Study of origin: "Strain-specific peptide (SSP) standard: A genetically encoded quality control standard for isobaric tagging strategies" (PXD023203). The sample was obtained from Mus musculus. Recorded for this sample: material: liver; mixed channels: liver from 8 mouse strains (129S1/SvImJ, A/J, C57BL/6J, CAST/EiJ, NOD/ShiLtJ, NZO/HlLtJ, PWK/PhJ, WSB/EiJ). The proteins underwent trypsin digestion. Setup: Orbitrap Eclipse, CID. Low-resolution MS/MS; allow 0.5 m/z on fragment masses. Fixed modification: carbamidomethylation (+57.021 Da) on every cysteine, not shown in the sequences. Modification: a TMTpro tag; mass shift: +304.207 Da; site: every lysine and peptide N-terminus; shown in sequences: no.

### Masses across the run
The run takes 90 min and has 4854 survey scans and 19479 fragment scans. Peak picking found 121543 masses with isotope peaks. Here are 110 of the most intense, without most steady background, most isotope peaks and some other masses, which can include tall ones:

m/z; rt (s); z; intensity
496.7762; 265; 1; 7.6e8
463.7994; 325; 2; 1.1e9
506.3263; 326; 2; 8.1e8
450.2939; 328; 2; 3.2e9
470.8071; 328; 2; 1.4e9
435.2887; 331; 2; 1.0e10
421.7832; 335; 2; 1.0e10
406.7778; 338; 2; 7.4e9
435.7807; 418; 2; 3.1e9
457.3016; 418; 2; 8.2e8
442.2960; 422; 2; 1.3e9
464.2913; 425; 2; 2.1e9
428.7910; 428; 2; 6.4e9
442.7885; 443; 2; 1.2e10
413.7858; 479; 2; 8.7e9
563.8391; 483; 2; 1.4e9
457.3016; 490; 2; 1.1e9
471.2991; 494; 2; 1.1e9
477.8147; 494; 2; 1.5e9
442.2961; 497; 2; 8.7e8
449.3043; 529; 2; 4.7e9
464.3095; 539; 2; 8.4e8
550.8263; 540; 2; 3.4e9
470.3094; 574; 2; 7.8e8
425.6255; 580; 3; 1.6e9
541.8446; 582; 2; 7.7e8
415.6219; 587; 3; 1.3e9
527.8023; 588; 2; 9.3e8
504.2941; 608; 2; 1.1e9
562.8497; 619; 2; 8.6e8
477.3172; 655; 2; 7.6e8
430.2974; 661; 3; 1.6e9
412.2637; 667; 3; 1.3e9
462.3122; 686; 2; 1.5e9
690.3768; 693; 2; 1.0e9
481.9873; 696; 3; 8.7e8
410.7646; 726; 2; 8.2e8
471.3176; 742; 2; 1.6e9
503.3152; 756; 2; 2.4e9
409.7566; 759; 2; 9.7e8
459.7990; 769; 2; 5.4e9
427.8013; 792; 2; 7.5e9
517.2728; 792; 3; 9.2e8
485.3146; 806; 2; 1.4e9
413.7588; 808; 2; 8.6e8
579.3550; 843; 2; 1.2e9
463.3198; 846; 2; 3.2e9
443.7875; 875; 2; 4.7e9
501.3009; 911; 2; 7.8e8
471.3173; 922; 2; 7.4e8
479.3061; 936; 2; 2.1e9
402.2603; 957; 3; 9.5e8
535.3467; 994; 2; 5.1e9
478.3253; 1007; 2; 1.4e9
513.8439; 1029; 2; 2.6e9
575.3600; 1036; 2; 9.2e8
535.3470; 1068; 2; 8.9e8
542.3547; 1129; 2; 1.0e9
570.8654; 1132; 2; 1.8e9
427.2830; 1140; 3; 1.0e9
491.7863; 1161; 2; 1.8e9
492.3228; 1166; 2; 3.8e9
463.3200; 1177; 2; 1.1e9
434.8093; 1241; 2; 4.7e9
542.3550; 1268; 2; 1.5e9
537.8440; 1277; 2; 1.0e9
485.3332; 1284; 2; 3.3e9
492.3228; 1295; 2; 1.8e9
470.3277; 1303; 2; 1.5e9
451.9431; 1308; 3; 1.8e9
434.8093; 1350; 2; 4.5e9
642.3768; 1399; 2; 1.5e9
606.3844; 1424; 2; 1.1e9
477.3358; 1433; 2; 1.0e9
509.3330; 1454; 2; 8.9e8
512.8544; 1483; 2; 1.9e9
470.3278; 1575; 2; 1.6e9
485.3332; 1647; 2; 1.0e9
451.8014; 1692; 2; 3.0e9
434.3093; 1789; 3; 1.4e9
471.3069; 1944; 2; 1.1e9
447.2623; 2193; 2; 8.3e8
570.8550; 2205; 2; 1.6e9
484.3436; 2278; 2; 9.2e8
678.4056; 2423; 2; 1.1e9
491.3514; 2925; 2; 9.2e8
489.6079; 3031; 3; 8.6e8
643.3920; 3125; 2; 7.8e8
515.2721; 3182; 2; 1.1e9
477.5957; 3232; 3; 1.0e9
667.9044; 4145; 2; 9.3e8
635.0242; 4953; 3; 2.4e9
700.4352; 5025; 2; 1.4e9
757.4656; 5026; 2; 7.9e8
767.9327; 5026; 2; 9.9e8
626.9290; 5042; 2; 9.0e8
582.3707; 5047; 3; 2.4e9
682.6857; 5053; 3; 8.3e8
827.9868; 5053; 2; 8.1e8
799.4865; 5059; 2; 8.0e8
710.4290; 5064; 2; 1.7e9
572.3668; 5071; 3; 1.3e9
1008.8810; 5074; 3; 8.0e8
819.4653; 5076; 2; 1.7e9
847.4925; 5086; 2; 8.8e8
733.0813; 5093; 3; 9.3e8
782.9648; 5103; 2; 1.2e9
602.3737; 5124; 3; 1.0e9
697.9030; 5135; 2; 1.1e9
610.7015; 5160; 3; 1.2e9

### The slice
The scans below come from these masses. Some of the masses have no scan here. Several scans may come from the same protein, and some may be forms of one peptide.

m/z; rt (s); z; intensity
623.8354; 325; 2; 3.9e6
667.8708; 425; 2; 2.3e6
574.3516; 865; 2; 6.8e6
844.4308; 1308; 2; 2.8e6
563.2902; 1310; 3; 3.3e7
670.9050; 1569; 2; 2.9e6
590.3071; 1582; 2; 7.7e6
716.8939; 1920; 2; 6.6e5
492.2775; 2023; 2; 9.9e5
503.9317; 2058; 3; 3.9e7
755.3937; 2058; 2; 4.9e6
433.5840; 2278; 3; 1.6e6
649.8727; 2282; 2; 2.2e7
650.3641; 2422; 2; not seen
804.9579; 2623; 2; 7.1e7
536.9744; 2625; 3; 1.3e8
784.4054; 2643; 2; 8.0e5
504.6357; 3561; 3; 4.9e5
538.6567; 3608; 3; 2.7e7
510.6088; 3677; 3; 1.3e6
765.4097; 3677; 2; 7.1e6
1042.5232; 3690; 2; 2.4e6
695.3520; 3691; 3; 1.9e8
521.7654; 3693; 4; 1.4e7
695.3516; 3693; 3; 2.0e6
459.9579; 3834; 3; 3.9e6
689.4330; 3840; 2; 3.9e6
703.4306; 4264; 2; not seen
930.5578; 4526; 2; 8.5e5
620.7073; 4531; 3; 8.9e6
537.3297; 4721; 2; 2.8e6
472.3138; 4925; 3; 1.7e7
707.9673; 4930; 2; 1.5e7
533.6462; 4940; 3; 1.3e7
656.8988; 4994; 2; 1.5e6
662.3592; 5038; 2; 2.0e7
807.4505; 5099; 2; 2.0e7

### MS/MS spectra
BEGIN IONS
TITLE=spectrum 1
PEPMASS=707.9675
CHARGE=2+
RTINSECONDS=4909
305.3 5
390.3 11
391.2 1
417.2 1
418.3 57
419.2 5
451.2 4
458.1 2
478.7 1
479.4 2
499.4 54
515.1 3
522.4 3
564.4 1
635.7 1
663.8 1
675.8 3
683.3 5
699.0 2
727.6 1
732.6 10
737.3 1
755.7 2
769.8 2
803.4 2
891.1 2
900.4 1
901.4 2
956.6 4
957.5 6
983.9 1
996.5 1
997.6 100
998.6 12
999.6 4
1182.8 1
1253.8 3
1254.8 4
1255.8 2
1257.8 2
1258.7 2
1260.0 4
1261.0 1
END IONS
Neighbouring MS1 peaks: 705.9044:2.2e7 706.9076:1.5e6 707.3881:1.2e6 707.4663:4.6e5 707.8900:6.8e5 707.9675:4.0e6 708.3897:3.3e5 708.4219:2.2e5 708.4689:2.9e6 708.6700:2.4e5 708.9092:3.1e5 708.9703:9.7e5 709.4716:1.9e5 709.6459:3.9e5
What each peak is:
a1: 390.3
b1: 418.3
b1 iso1: 419.2
y1: 451.2
y7²⁺: 499.4
y2: 522.4
b4: 683.3
y4: 732.6
y7: 997.6
y7 iso1: 998.6
Leading candidate: IPPAPLAK (confidence 0.99)
Protein: Hydroxymethylglutaryl-CoA synthase, mitochondrial (Hmgcs2, P54869)

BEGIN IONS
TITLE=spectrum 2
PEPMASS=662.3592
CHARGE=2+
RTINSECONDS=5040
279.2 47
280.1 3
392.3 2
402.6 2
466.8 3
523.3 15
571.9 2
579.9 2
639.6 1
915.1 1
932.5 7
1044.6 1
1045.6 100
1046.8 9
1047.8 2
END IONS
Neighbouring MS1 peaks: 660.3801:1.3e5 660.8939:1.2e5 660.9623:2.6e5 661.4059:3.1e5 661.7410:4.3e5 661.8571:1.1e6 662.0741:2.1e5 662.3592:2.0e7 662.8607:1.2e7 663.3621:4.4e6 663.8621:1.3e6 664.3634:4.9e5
What each peak is:
y2: 279.2
y3: 392.3
b6: 932.5
b7: 1045.6
b7 iso1: 1046.8
Leading candidate: ALEDAQIPY (confidence 0.85)
Protein: Sterol carrier protein 2 (Scp2, P32020)

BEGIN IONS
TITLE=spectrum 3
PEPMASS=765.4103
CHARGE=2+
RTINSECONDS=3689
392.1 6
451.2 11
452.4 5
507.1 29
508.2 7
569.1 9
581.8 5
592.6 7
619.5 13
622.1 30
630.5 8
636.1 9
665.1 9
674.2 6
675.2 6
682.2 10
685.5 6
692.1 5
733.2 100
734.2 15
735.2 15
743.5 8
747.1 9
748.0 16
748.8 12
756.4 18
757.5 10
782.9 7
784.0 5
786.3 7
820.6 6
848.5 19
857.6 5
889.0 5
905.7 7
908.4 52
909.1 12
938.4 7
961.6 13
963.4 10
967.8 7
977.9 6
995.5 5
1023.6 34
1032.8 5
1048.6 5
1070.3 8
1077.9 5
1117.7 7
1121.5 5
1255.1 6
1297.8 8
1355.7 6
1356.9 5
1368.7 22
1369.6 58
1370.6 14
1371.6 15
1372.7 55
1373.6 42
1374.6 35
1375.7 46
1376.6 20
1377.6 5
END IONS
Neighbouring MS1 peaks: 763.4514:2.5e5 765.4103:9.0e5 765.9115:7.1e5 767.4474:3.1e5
What each peak is:
b1: 392.1
b2: 507.1
b2 iso1: 508.2
y5: 569.1
b3: 622.1
y6: 682.2
b4: 735.2
precursor-H2O²⁺: 756.4
b5: 848.5
y8: 908.4
b6: 961.6
y9: 1023.6
b7: 1048.6
y10-NH3: 1121.5
b10: 1355.7
Leading candidate: SDDIILSSGYR (confidence 0.99)
Protein: Acyl-coenzyme A synthetase ACSM3, mitochondrial (Acsm3, Q3UNX5)

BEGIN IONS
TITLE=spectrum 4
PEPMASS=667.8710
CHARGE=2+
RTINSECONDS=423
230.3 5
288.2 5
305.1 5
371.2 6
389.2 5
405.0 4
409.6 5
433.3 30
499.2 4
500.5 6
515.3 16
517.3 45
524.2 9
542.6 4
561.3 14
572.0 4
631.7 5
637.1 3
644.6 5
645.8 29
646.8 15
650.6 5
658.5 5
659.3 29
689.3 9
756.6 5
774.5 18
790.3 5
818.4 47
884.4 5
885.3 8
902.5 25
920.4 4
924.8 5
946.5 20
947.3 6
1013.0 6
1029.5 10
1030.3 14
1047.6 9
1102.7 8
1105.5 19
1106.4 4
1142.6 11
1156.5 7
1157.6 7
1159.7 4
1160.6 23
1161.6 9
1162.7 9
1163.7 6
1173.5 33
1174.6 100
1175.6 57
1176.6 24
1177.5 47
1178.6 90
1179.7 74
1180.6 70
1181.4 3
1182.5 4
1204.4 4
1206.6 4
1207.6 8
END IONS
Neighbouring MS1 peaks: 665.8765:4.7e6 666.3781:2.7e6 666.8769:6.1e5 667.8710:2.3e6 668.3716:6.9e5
What each peak is:
y2: 288.2
y3-H2O: 371.2
y3: 389.2
b1: 433.3
y4: 517.3
b2: 561.3
b3: 689.3
y6: 774.5
b4: 818.4
y7-H2O: 884.4
y7: 902.5
b5: 946.5
b5 iso1: 947.3
b6-H2O: 1029.5
b6: 1047.6
b7-H2O: 1142.6
b7: 1160.6
b7 iso1: 1161.6
Leading candidate: QQQEQTLR (confidence 0.99)
Protein: Epiplakin (Eppk1, Q8R0W0)

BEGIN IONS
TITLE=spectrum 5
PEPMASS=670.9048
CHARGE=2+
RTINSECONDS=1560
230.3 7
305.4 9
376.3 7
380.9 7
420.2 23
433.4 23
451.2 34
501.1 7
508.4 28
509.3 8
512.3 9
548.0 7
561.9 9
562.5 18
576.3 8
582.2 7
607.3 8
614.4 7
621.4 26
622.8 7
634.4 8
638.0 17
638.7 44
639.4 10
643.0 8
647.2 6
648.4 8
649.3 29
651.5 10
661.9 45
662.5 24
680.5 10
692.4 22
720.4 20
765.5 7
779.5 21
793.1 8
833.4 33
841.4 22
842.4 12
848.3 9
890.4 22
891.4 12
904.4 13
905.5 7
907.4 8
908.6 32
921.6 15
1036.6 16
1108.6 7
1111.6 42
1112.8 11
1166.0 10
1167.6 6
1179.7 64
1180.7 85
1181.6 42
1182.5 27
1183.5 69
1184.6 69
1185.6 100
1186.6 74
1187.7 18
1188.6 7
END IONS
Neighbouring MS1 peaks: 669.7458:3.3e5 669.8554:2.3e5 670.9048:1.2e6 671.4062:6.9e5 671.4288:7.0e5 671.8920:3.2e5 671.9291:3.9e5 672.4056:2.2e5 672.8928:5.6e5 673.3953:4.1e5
What each peak is:
b1 or y1-H2O: 433.4
y1: 451.2
y2: 508.4
y2 iso1: 509.3
y3: 621.4
b3: 649.3
precursor-H2O²⁺: 661.9
y4: 692.4
b4: 720.4
y5: 779.5
b5: 833.4
b6: 890.4
b6 iso1: 891.4
y6: 908.6
Leading candidate: QESALGK (confidence 0.99)
Protein: A-kinase anchor protein 1, mitochondrial (Akap1, O08715)

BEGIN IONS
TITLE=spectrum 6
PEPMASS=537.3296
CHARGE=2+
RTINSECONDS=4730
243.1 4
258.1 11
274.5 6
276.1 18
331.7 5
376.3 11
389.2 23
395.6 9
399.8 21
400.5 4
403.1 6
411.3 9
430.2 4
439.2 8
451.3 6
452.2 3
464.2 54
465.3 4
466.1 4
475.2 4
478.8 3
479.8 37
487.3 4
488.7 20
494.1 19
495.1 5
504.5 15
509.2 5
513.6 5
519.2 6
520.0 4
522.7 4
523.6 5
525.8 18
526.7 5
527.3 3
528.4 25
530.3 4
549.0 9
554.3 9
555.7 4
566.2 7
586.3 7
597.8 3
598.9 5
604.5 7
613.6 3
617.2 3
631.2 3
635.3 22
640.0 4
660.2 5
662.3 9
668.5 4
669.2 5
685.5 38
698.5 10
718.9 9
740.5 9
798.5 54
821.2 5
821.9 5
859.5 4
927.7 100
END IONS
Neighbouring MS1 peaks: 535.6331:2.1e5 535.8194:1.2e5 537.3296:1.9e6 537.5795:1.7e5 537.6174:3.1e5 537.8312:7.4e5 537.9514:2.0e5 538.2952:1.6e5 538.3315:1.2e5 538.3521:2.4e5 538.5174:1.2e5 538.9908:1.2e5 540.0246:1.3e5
What each peak is:
y2-H2O: 258.1
y2: 276.1
b1: 376.3
y3: 389.2
precursor-H2O²⁺: 528.4
b4: 685.5
y6: 698.5
b5: 798.5
b6: 927.7
Leading candidate: APLVLEQ (confidence 0.95)
Protein: Hydroxymethylglutaryl-CoA synthase, mitochondrial (Hmgcs2, P54869)

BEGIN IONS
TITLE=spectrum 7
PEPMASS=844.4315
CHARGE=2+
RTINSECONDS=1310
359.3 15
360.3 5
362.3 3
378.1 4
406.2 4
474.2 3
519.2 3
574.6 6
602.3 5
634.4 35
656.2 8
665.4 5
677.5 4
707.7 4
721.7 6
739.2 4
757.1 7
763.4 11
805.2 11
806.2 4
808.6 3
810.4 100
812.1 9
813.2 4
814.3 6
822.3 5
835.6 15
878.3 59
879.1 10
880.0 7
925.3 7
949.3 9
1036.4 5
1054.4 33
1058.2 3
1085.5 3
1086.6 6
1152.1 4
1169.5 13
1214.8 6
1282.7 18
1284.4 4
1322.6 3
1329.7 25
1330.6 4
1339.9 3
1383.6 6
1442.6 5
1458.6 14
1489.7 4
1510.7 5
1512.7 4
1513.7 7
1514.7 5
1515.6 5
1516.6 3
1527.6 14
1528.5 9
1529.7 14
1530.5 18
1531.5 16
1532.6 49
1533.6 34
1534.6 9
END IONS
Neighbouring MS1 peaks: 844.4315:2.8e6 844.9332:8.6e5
What each peak is:
y3: 359.3
y3 iso1: 360.3
b1: 406.2
y4: 474.2
y5: 602.3
b3: 634.4
b4: 763.4
y7: 810.4
precursor-H2O²⁺: 835.6
b5: 878.3
y8: 925.3
y9-H2O: 1036.4
y9: 1054.4
b7: 1086.6
y10: 1169.5
y11: 1282.7
b9: 1329.7
b9 iso1: 1330.6
b10: 1442.6
b11: 1513.7
b11 iso1: 1514.7
Leading candidate: TLDEDAHQDIAR (confidence 0.99)
Protein: Phenazine biosynthesis-like domain-containing protein 2 (Pbld2, Q9CXN7)

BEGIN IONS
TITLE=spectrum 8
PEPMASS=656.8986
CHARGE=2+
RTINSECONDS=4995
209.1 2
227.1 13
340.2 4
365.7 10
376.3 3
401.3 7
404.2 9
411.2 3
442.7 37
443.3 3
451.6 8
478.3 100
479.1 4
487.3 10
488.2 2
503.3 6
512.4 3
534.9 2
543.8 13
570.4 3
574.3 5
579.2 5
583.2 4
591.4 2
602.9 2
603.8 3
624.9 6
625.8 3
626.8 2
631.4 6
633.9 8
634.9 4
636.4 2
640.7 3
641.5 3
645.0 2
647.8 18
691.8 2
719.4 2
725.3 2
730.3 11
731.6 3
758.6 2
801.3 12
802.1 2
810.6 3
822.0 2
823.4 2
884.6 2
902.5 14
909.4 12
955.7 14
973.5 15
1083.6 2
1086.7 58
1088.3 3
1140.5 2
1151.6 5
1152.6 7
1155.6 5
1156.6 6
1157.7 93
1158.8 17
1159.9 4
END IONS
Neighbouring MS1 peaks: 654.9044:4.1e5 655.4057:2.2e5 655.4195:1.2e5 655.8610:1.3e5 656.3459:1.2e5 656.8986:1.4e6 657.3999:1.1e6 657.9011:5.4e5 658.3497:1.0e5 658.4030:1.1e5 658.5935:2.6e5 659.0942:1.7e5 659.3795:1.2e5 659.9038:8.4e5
What each peak is:
y2-H2O: 209.1
y2: 227.1
y3: 340.2
a1: 376.3
b1: 404.2
y4: 411.2
b2: 503.3
y5: 512.4
b3: 574.3
y6: 583.2
b4: 631.4
precursor-H2O²⁺: 647.8
b5: 730.3
b7-H2O: 884.6
b7: 902.5
y10: 909.4
b8-H2O: 955.7
b8: 973.5
b9: 1086.7
b10: 1157.7
b10 iso1: 1158.8
Leading candidate: VVAGVATALAH (confidence 0.99)
Protein: Hemoglobin subunit beta-1 (Hbb-b1, P02088) (or a close relative)

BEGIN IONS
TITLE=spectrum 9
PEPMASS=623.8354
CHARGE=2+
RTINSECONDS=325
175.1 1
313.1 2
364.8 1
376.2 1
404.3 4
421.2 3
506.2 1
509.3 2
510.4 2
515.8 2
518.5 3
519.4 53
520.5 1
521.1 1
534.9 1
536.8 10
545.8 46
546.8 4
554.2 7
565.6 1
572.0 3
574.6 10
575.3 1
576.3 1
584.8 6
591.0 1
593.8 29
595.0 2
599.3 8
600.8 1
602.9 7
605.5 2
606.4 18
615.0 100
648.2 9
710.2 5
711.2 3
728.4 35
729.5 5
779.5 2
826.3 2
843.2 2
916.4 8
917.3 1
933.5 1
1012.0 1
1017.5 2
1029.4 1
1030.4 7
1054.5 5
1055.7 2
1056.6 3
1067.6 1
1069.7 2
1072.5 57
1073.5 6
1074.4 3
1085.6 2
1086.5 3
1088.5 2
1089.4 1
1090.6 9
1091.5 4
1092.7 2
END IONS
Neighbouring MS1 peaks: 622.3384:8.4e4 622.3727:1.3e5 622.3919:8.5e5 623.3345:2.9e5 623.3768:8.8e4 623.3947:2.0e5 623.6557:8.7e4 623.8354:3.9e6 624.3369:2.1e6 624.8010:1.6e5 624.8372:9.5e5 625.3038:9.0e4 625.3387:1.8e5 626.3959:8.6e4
What each peak is:
y1: 175.1
b1: 404.3
b2: 519.4
b2 iso1: 520.5
b6²⁺: 536.8
y4: 599.3
precursor-H2O²⁺: 615.0
b3: 648.2
y5: 728.4
y5 iso1: 729.5
b4: 779.5
b5: 916.4
b5 iso1: 917.3
b6-H2O: 1054.5
b6-H2O iso1: 1055.7
b6: 1072.5
b6 iso1: 1073.5
Leading candidate: VDEMHRR (confidence 0.99)
Protein: Hydroxymethylglutaryl-CoA synthase, mitochondrial (Hmgcs2, P54869)

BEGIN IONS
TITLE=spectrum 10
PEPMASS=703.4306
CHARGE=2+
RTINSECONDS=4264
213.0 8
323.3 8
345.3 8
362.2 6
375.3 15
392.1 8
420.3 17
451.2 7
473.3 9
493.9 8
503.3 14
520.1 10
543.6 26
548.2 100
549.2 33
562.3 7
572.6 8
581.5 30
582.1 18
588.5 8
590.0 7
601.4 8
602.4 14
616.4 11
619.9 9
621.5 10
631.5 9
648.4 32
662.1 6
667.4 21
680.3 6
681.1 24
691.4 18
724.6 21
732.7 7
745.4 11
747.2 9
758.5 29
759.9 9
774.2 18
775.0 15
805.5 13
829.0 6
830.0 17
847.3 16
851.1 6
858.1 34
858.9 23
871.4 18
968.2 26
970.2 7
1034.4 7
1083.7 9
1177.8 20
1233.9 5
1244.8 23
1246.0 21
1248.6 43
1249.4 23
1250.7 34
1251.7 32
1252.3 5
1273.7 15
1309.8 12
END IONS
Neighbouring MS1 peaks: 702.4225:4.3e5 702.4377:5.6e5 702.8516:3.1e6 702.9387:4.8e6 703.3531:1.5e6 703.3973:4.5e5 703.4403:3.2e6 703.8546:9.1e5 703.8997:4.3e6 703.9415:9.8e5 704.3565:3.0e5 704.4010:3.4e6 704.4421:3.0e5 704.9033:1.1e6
What each peak is:
a1: 392.1
b1: 420.3
y1: 451.2
y6²⁺: 493.9
y2: 548.2
b3: 648.4
b4: 745.4
y4: 758.5
Leading candidate: DT(+27.99)VPIPK (confidence 0.90)
Protein: Phosphoenolpyruvate carboxykinase, cytosolic [GTP] (Pck1, Q9Z2V4)

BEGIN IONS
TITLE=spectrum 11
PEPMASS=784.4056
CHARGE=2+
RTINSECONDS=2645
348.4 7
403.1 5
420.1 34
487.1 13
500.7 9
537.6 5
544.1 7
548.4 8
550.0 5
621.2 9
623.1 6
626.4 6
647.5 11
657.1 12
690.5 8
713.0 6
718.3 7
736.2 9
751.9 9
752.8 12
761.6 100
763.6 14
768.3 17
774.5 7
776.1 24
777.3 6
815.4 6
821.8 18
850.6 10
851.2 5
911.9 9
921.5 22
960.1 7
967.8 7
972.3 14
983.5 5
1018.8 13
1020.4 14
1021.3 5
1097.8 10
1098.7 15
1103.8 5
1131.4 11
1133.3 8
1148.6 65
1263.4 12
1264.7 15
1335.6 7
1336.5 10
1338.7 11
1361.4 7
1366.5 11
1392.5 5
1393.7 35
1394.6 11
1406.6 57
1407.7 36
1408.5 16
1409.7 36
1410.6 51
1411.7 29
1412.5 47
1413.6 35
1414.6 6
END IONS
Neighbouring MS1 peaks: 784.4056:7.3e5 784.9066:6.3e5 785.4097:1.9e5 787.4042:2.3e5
What each peak is:
b1: 420.1
b2: 548.4
b3: 647.5
a4: 690.5
b5-NH3: 815.4
y7: 850.6
y8: 921.5
y10: 1148.6
b9: 1264.7
b10: 1393.7
b10 iso1: 1394.6
Leading candidate: DQVANS(+27.99)AFVER (confidence 0.90)
Protein: Heat shock protein HSP 90-alpha (Hsp90aa1, P07901)

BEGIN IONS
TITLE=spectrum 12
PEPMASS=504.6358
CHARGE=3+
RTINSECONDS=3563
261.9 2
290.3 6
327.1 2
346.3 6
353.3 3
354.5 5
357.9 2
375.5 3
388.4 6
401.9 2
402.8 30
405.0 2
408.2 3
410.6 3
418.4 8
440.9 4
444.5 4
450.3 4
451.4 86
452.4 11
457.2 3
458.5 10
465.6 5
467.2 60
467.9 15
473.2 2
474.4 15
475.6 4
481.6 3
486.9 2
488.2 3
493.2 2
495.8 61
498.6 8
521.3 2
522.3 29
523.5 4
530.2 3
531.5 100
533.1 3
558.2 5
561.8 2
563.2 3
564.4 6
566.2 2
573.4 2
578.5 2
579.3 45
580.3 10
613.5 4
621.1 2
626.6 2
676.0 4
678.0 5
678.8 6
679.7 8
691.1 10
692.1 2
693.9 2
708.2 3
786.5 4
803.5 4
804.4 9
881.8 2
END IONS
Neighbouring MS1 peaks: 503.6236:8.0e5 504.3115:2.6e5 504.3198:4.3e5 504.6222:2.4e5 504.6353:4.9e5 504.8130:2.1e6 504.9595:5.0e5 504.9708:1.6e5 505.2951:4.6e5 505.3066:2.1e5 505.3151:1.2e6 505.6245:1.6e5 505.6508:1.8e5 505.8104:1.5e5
What each peak is:
b5²⁺: 402.8
b1: 418.4
y1: 451.4
y1 iso1: 452.4
b6-H2O²⁺: 458.5
b6²⁺: 467.2
b7²⁺: 495.8
y2: 522.3
b8²⁺: 531.5
y3: 579.3
y3 iso1: 580.3
b4: 691.1
b4 iso1: 692.1
b5: 804.4
Leading candidate: LSEGLEGAK (confidence 0.99)
Protein: Nondiscriminating glutamyl-tRNA synthetase EARS2, mitochondrial (Ears2, Q9CXJ1)

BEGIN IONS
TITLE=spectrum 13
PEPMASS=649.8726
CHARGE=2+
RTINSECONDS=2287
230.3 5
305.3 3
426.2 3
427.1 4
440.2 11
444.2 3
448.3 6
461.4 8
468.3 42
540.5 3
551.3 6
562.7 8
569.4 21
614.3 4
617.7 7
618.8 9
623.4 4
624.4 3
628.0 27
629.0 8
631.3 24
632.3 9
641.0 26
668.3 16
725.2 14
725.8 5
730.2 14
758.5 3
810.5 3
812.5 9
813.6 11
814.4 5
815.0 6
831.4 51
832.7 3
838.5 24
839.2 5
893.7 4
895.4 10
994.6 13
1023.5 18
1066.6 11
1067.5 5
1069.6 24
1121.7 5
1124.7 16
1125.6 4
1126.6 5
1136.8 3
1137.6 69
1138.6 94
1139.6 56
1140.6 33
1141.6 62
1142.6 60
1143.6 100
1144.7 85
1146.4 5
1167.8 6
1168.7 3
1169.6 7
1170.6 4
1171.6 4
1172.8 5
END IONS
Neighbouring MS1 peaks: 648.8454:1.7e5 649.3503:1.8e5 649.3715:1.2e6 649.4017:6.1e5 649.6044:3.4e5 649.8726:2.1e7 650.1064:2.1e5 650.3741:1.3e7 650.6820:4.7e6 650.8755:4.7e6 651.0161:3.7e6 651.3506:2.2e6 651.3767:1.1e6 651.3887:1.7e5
What each peak is:
a1: 440.2
y4-NH3: 444.2
y4: 461.4
b1: 468.3
b2-H2O: 551.3
b2: 569.4
y6-NH3: 614.3
y6: 631.3
y6 iso1: 632.3
precursor-H2O²⁺: 641.0
b3: 668.3
b4: 725.2
y7: 730.2
a5: 810.5
y8-H2O: 813.6
y8: 831.4
b5: 838.5
b6: 895.4
b7: 1023.5
b8: 1124.7
b8 iso1: 1125.6
Leading candidate: YTVGLGQTR (confidence 0.99)
Protein: Hydroxymethylglutaryl-CoA synthase, mitochondrial (Hmgcs2, P54869)

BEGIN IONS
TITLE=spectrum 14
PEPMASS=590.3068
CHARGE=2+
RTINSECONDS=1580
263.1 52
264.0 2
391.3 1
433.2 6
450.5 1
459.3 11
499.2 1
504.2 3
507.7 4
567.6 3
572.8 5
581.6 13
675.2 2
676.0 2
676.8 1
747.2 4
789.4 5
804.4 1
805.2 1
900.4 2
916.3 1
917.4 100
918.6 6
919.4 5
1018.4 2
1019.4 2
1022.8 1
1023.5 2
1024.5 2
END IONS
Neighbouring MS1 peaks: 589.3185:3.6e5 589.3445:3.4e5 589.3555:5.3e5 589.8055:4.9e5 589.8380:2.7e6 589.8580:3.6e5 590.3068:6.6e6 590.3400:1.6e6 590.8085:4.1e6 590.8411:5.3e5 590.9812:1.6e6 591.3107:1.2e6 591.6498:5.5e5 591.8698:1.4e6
What each peak is:
y2: 263.1
b1: 433.2
b2: 504.2
b4: 675.2
y7: 747.2
b5: 789.4
b6-NH3: 900.4
b6: 917.4
b6 iso1: 918.6
Leading candidate: QAGNNQPF (confidence 0.99)
Protein: Hydroxymethylglutaryl-CoA synthase, mitochondrial (Hmgcs2, P54869)

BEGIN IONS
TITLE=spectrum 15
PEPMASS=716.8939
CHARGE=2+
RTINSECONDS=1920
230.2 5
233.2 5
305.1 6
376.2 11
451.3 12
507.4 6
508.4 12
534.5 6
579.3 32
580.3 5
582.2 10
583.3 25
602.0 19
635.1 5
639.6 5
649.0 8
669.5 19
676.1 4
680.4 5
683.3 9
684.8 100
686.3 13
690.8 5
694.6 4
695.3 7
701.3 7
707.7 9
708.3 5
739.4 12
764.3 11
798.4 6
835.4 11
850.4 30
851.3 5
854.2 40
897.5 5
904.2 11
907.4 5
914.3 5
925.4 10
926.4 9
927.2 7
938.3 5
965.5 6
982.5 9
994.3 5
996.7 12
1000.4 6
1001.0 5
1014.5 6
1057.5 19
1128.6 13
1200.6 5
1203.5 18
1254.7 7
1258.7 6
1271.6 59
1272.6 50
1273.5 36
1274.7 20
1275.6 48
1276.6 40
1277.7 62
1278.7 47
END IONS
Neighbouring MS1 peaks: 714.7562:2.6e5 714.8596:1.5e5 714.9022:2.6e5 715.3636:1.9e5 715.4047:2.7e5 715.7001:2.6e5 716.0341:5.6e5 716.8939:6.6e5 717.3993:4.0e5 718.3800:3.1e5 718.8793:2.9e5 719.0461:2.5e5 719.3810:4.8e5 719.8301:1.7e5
What each peak is:
b1: 376.2
y1: 451.3
b2: 507.4
y2: 582.2
b3: 635.1
y3: 669.5
precursor-H2O²⁺: 707.7
b4: 764.3
y4: 798.4
b6-NH3: 965.5
b6: 982.5
y6: 1057.5
Leading candidate: AMQESMK (confidence 0.90)
Protein: Acyl-Coenzyme A binding domain containing 4 (Acbd4, Q80X94)

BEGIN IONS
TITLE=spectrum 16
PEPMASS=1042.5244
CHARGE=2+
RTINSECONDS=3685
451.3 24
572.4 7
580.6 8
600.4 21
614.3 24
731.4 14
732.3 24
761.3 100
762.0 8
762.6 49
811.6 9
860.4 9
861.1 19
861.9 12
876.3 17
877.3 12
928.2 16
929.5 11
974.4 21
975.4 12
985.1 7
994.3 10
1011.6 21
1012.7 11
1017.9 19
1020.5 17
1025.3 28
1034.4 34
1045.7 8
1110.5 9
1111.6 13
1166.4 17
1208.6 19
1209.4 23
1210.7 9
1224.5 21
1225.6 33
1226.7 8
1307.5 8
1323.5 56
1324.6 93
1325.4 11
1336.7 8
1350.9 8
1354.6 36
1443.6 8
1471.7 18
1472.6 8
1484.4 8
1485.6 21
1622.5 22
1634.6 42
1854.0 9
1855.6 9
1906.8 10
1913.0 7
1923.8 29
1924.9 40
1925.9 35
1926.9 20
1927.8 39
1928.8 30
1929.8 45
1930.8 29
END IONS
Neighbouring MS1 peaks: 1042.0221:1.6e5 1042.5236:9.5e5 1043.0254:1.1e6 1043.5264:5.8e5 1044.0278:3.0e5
What each peak is:
y1: 451.3
a3: 572.4
b3: 600.4
y2: 614.3
b4: 731.4
y3: 761.3
y10²⁺: 811.6
b5: 860.4
y4: 876.3
y4 iso1: 877.3
b6: 974.4
b6 iso1: 975.4
precursor-NH3²⁺: 1034.4
y6: 1110.5
b8: 1208.6
y7: 1224.5
b9: 1323.5
y8-NH3: 1336.7
Leading candidate: GTHMENAYDFYK (confidence 0.99)
Protein: Hydroxymethylglutaryl-CoA synthase, mitochondrial (Hmgcs2, P54869)

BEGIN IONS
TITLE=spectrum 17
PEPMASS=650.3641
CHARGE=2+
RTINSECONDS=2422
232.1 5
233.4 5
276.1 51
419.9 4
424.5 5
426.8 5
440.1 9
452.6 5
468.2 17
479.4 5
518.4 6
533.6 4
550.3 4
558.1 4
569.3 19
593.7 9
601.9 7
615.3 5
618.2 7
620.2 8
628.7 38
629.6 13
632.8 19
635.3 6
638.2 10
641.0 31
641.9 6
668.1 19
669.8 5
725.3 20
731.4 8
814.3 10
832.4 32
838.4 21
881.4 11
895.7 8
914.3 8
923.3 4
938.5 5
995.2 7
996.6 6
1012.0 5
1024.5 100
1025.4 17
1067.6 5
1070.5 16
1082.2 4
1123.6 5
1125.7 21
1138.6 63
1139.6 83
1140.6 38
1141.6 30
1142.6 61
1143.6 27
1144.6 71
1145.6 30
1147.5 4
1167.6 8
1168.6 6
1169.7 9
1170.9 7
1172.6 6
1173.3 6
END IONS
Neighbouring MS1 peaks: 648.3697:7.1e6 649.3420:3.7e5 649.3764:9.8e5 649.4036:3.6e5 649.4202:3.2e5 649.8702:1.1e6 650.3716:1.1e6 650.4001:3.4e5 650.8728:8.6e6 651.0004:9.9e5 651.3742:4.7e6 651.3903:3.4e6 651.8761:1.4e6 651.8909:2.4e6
Compared with scan 13, the neutral mass is about 0.98 Da heavier. Shared peaks include scan 13's b1, b2, b4 and b5.
What each peak is:
y2: 276.1
a1: 440.1
b1: 468.2
y5-NH3: 558.1
b2: 569.3
y6-NH3: 615.3
precursor-H2O²⁺: 641.0
b4: 725.3
y7: 731.4
y8: 832.4
b5: 838.4
a7: 996.6
b7: 1024.5
b7 iso1: 1025.4
Leading candidate: YTVGLGQ(+0.98)TR (confidence 0.99)
Protein: Hydroxymethylglutaryl-CoA synthase, mitochondrial (Hmgcs2, P54869)

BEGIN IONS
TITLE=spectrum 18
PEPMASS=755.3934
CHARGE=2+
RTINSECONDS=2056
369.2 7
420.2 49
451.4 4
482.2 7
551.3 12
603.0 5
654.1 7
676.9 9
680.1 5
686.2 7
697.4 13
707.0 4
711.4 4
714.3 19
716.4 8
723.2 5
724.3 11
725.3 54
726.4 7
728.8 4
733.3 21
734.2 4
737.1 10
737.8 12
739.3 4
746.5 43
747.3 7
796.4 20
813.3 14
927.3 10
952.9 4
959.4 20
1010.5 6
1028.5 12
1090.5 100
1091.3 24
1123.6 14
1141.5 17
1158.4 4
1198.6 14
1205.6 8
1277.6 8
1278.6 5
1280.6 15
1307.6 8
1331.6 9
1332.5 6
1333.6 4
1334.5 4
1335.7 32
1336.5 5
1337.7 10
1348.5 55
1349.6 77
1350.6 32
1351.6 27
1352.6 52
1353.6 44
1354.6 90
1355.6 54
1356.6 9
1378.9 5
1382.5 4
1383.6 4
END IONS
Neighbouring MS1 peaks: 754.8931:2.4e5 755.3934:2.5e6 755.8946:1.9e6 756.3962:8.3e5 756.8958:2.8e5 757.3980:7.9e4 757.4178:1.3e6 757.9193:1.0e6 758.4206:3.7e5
What each peak is:
y3: 369.2
b1: 420.2
y4: 482.2
b2: 551.3
a3: 686.2
y6: 697.4
b3: 714.3
precursor-H2O²⁺: 746.5
y7: 796.4
b4: 813.3
y8: 959.4
b6-H2O: 1010.5
b6: 1028.5
y9: 1090.5
b7-H2O: 1123.6
b7: 1141.5
b8: 1198.6
a9: 1307.6
b9: 1335.7
b9 iso1: 1336.5
Leading candidate: DMYVNTIGHR (confidence 0.99)
Protein: Enoyl-CoA delta isomerase 1, mitochondrial (Eci1, P42125)

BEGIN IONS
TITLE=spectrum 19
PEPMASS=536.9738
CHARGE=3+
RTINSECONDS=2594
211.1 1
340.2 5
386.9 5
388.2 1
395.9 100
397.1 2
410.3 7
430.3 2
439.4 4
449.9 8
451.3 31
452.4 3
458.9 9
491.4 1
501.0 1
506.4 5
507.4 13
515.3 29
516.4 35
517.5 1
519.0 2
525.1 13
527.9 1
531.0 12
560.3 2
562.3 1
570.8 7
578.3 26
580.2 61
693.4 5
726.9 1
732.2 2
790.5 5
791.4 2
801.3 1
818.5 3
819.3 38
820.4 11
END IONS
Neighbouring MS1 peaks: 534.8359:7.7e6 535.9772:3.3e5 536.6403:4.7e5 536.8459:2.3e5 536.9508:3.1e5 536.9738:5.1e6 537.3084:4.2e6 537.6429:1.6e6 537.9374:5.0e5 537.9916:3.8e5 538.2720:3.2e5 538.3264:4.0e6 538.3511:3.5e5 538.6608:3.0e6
What each peak is:
y4²⁺: 395.9
b6²⁺: 410.3
y5-H2O²⁺: 430.3
y5²⁺: 439.4
b7-H2O²⁺: 449.9
y1: 451.3
y1 iso1: 452.4
b7²⁺ or y6-H2O²⁺: 458.9
b8-H2O²⁺: 506.4
y7-H2O²⁺: 507.4
b8²⁺: 515.3
y7²⁺: 516.4
precursor-H2O³⁺: 531.0
b9-H2O²⁺: 570.8
b3: 578.3
y2 or b9²⁺: 580.2
y3: 693.4
y4: 790.5
y4 iso1: 791.4
b6: 819.3
b6 iso1: 820.4
Leading candidate: DASPGSPLEK (confidence 0.99)
Protein: Hydroxymethylglutaryl-CoA synthase, mitochondrial (Hmgcs2, P54869)

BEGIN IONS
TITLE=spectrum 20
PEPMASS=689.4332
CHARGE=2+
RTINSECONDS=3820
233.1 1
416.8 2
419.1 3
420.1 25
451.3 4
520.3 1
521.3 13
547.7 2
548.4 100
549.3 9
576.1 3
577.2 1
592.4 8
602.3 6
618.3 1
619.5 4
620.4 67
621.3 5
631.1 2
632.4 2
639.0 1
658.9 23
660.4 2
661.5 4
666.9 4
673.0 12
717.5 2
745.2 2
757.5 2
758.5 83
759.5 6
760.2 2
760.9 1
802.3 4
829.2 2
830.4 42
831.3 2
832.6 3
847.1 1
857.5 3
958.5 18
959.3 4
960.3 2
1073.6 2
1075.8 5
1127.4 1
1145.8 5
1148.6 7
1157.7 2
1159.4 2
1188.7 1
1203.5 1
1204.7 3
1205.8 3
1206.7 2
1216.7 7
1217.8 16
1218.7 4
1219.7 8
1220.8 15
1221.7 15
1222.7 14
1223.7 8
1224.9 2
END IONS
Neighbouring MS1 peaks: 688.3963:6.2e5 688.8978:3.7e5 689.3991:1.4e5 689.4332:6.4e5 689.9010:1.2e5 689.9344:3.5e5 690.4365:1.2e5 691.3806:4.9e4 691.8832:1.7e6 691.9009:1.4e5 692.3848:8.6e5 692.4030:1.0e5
Against scan 10, this peptide measures about 27.99 Da lighter. The peaks in common include scan 10's b1, y1, y2 and y4. Moved by the same mass: that scan's b3 to 620.4.
What each peak is:
b1: 420.1
y1: 451.3
b2: 521.3
y2: 548.4
y2 iso1: 549.3
a3: 592.4
b3-H2O: 602.3
b3: 620.4
b3 iso1: 621.3
y3: 661.5
y4: 758.5
y4 iso1: 759.5
b5: 830.4
b5 iso1: 831.3
y5: 857.5
y6: 958.5
Leading candidate: DTVPIPK (confidence 0.99)
Protein: Phosphoenolpyruvate carboxykinase, cytosolic [GTP] (Pck1, Q9Z2V4)

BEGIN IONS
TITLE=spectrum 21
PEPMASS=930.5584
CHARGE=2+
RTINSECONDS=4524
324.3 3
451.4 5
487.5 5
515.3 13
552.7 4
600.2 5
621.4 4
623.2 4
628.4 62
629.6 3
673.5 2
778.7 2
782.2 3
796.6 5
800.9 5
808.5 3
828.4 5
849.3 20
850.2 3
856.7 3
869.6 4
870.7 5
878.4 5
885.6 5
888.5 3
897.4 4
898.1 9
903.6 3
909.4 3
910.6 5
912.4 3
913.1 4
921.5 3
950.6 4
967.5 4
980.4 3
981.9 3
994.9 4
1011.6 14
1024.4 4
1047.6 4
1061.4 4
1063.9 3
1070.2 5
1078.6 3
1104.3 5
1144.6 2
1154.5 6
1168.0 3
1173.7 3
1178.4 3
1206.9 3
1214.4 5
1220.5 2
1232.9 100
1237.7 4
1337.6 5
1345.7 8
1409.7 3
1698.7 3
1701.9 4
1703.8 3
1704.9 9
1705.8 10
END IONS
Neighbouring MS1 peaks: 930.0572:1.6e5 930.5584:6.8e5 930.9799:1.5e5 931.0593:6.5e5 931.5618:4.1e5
What each peak is:
y1: 451.4
b2: 515.3
b3: 628.4
b3 iso1: 629.6
y10²⁺: 673.5
y5: 849.3
y5 iso1: 850.2
b6: 910.6
y6: 950.6
b7: 1011.6
y7: 1078.6
y9: 1232.9
b9: 1237.7
y10: 1345.7
b11: 1409.7
Leading candidate: PLLPGQTPETAK (confidence 0.99)
Protein: Protein NDRG2 (Ndrg2, Q9QYG0)

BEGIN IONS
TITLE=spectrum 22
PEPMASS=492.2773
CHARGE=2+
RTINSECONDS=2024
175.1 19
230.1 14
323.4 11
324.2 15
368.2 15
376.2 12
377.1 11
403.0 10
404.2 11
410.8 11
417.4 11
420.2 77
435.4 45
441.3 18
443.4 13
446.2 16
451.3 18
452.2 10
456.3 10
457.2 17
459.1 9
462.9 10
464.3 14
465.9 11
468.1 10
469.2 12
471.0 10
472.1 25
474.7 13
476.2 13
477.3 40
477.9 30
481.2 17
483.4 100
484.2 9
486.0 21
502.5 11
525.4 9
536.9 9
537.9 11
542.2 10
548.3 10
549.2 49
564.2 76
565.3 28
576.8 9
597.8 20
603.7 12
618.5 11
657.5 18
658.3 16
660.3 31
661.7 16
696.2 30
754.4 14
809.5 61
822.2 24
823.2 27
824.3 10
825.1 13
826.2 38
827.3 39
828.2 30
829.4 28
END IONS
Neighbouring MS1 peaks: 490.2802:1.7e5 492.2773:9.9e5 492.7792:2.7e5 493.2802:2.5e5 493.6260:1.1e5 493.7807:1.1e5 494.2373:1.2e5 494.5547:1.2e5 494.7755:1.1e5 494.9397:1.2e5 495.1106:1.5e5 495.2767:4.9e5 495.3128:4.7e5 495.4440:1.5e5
What each peak is: none
Leading candidate: none found

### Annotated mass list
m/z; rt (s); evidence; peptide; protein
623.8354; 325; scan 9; VDEMHRR; Hmgcs2
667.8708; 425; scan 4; QQQEQTLR; Eppk1
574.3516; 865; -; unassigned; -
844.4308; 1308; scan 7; TLDEDAHQDIAR; Pbld2
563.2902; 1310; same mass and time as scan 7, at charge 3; TLDEDAHQDIAR; Pbld2
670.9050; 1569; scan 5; QESALGK; Akap1
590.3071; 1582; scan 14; QAGNNQPF; Hmgcs2
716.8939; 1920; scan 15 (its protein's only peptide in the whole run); AMQESMK; Acbd4 (rests on one peptide)
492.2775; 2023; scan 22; unassigned; -
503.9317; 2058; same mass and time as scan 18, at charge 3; DMYVNTIGHR; Eci1
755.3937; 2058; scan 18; DMYVNTIGHR; Eci1
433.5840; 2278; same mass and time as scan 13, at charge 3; YTVGLGQTR; Hmgcs2
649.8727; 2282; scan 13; YTVGLGQTR; Hmgcs2
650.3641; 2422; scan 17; YTVGLGQ(+0.98)TR; Hmgcs2
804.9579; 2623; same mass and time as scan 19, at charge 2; DASPGSPLEK; Hmgcs2
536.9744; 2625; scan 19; DASPGSPLEK; Hmgcs2
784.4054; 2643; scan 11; DQVANS(+27.99)AFVER; Hsp90aa1
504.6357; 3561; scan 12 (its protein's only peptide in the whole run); LSEGLEGAK; Ears2 (rests on one peptide)
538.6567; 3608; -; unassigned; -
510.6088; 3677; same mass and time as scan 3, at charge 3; SDDIILSSGYR; Acsm3
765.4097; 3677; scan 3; SDDIILSSGYR; Acsm3
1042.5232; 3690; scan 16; GTHMENAYDFYK; Hmgcs2
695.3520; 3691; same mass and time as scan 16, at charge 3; GTHMENAYDFYK; Hmgcs2
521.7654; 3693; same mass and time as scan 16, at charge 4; GTHMENAYDFYK; Hmgcs2
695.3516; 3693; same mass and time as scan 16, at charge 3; GTHMENAYDFYK; Hmgcs2
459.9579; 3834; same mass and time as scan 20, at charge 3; DTVPIPK; Pck1
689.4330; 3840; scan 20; DTVPIPK; Pck1
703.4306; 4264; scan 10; DT(+27.99)VPIPK; Pck1
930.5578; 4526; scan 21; PLLPGQTPETAK; Ndrg2
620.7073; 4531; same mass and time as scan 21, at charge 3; PLLPGQTPETAK; Ndrg2
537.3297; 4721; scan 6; APLVLEQ; Hmgcs2
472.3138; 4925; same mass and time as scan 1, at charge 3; IPPAPLAK; Hmgcs2
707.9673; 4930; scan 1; IPPAPLAK; Hmgcs2
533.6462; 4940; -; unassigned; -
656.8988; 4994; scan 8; VVAGVATALAH; Hbb-b1 (or a close relative)
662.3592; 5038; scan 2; ALEDAQIPY; Scp2
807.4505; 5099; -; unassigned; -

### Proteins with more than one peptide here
- Scans 1, 6, 9, 13, 14, 16, 17 and 19: 7 peptides of Hydroxymethylglutaryl-CoA synthase, mitochondrial (Hmgcs2, P54869). These scans cover residues 39-46, 84-92, 222-228, 232-243, 283-290, 428-437 and 495-501 of its 508 residues.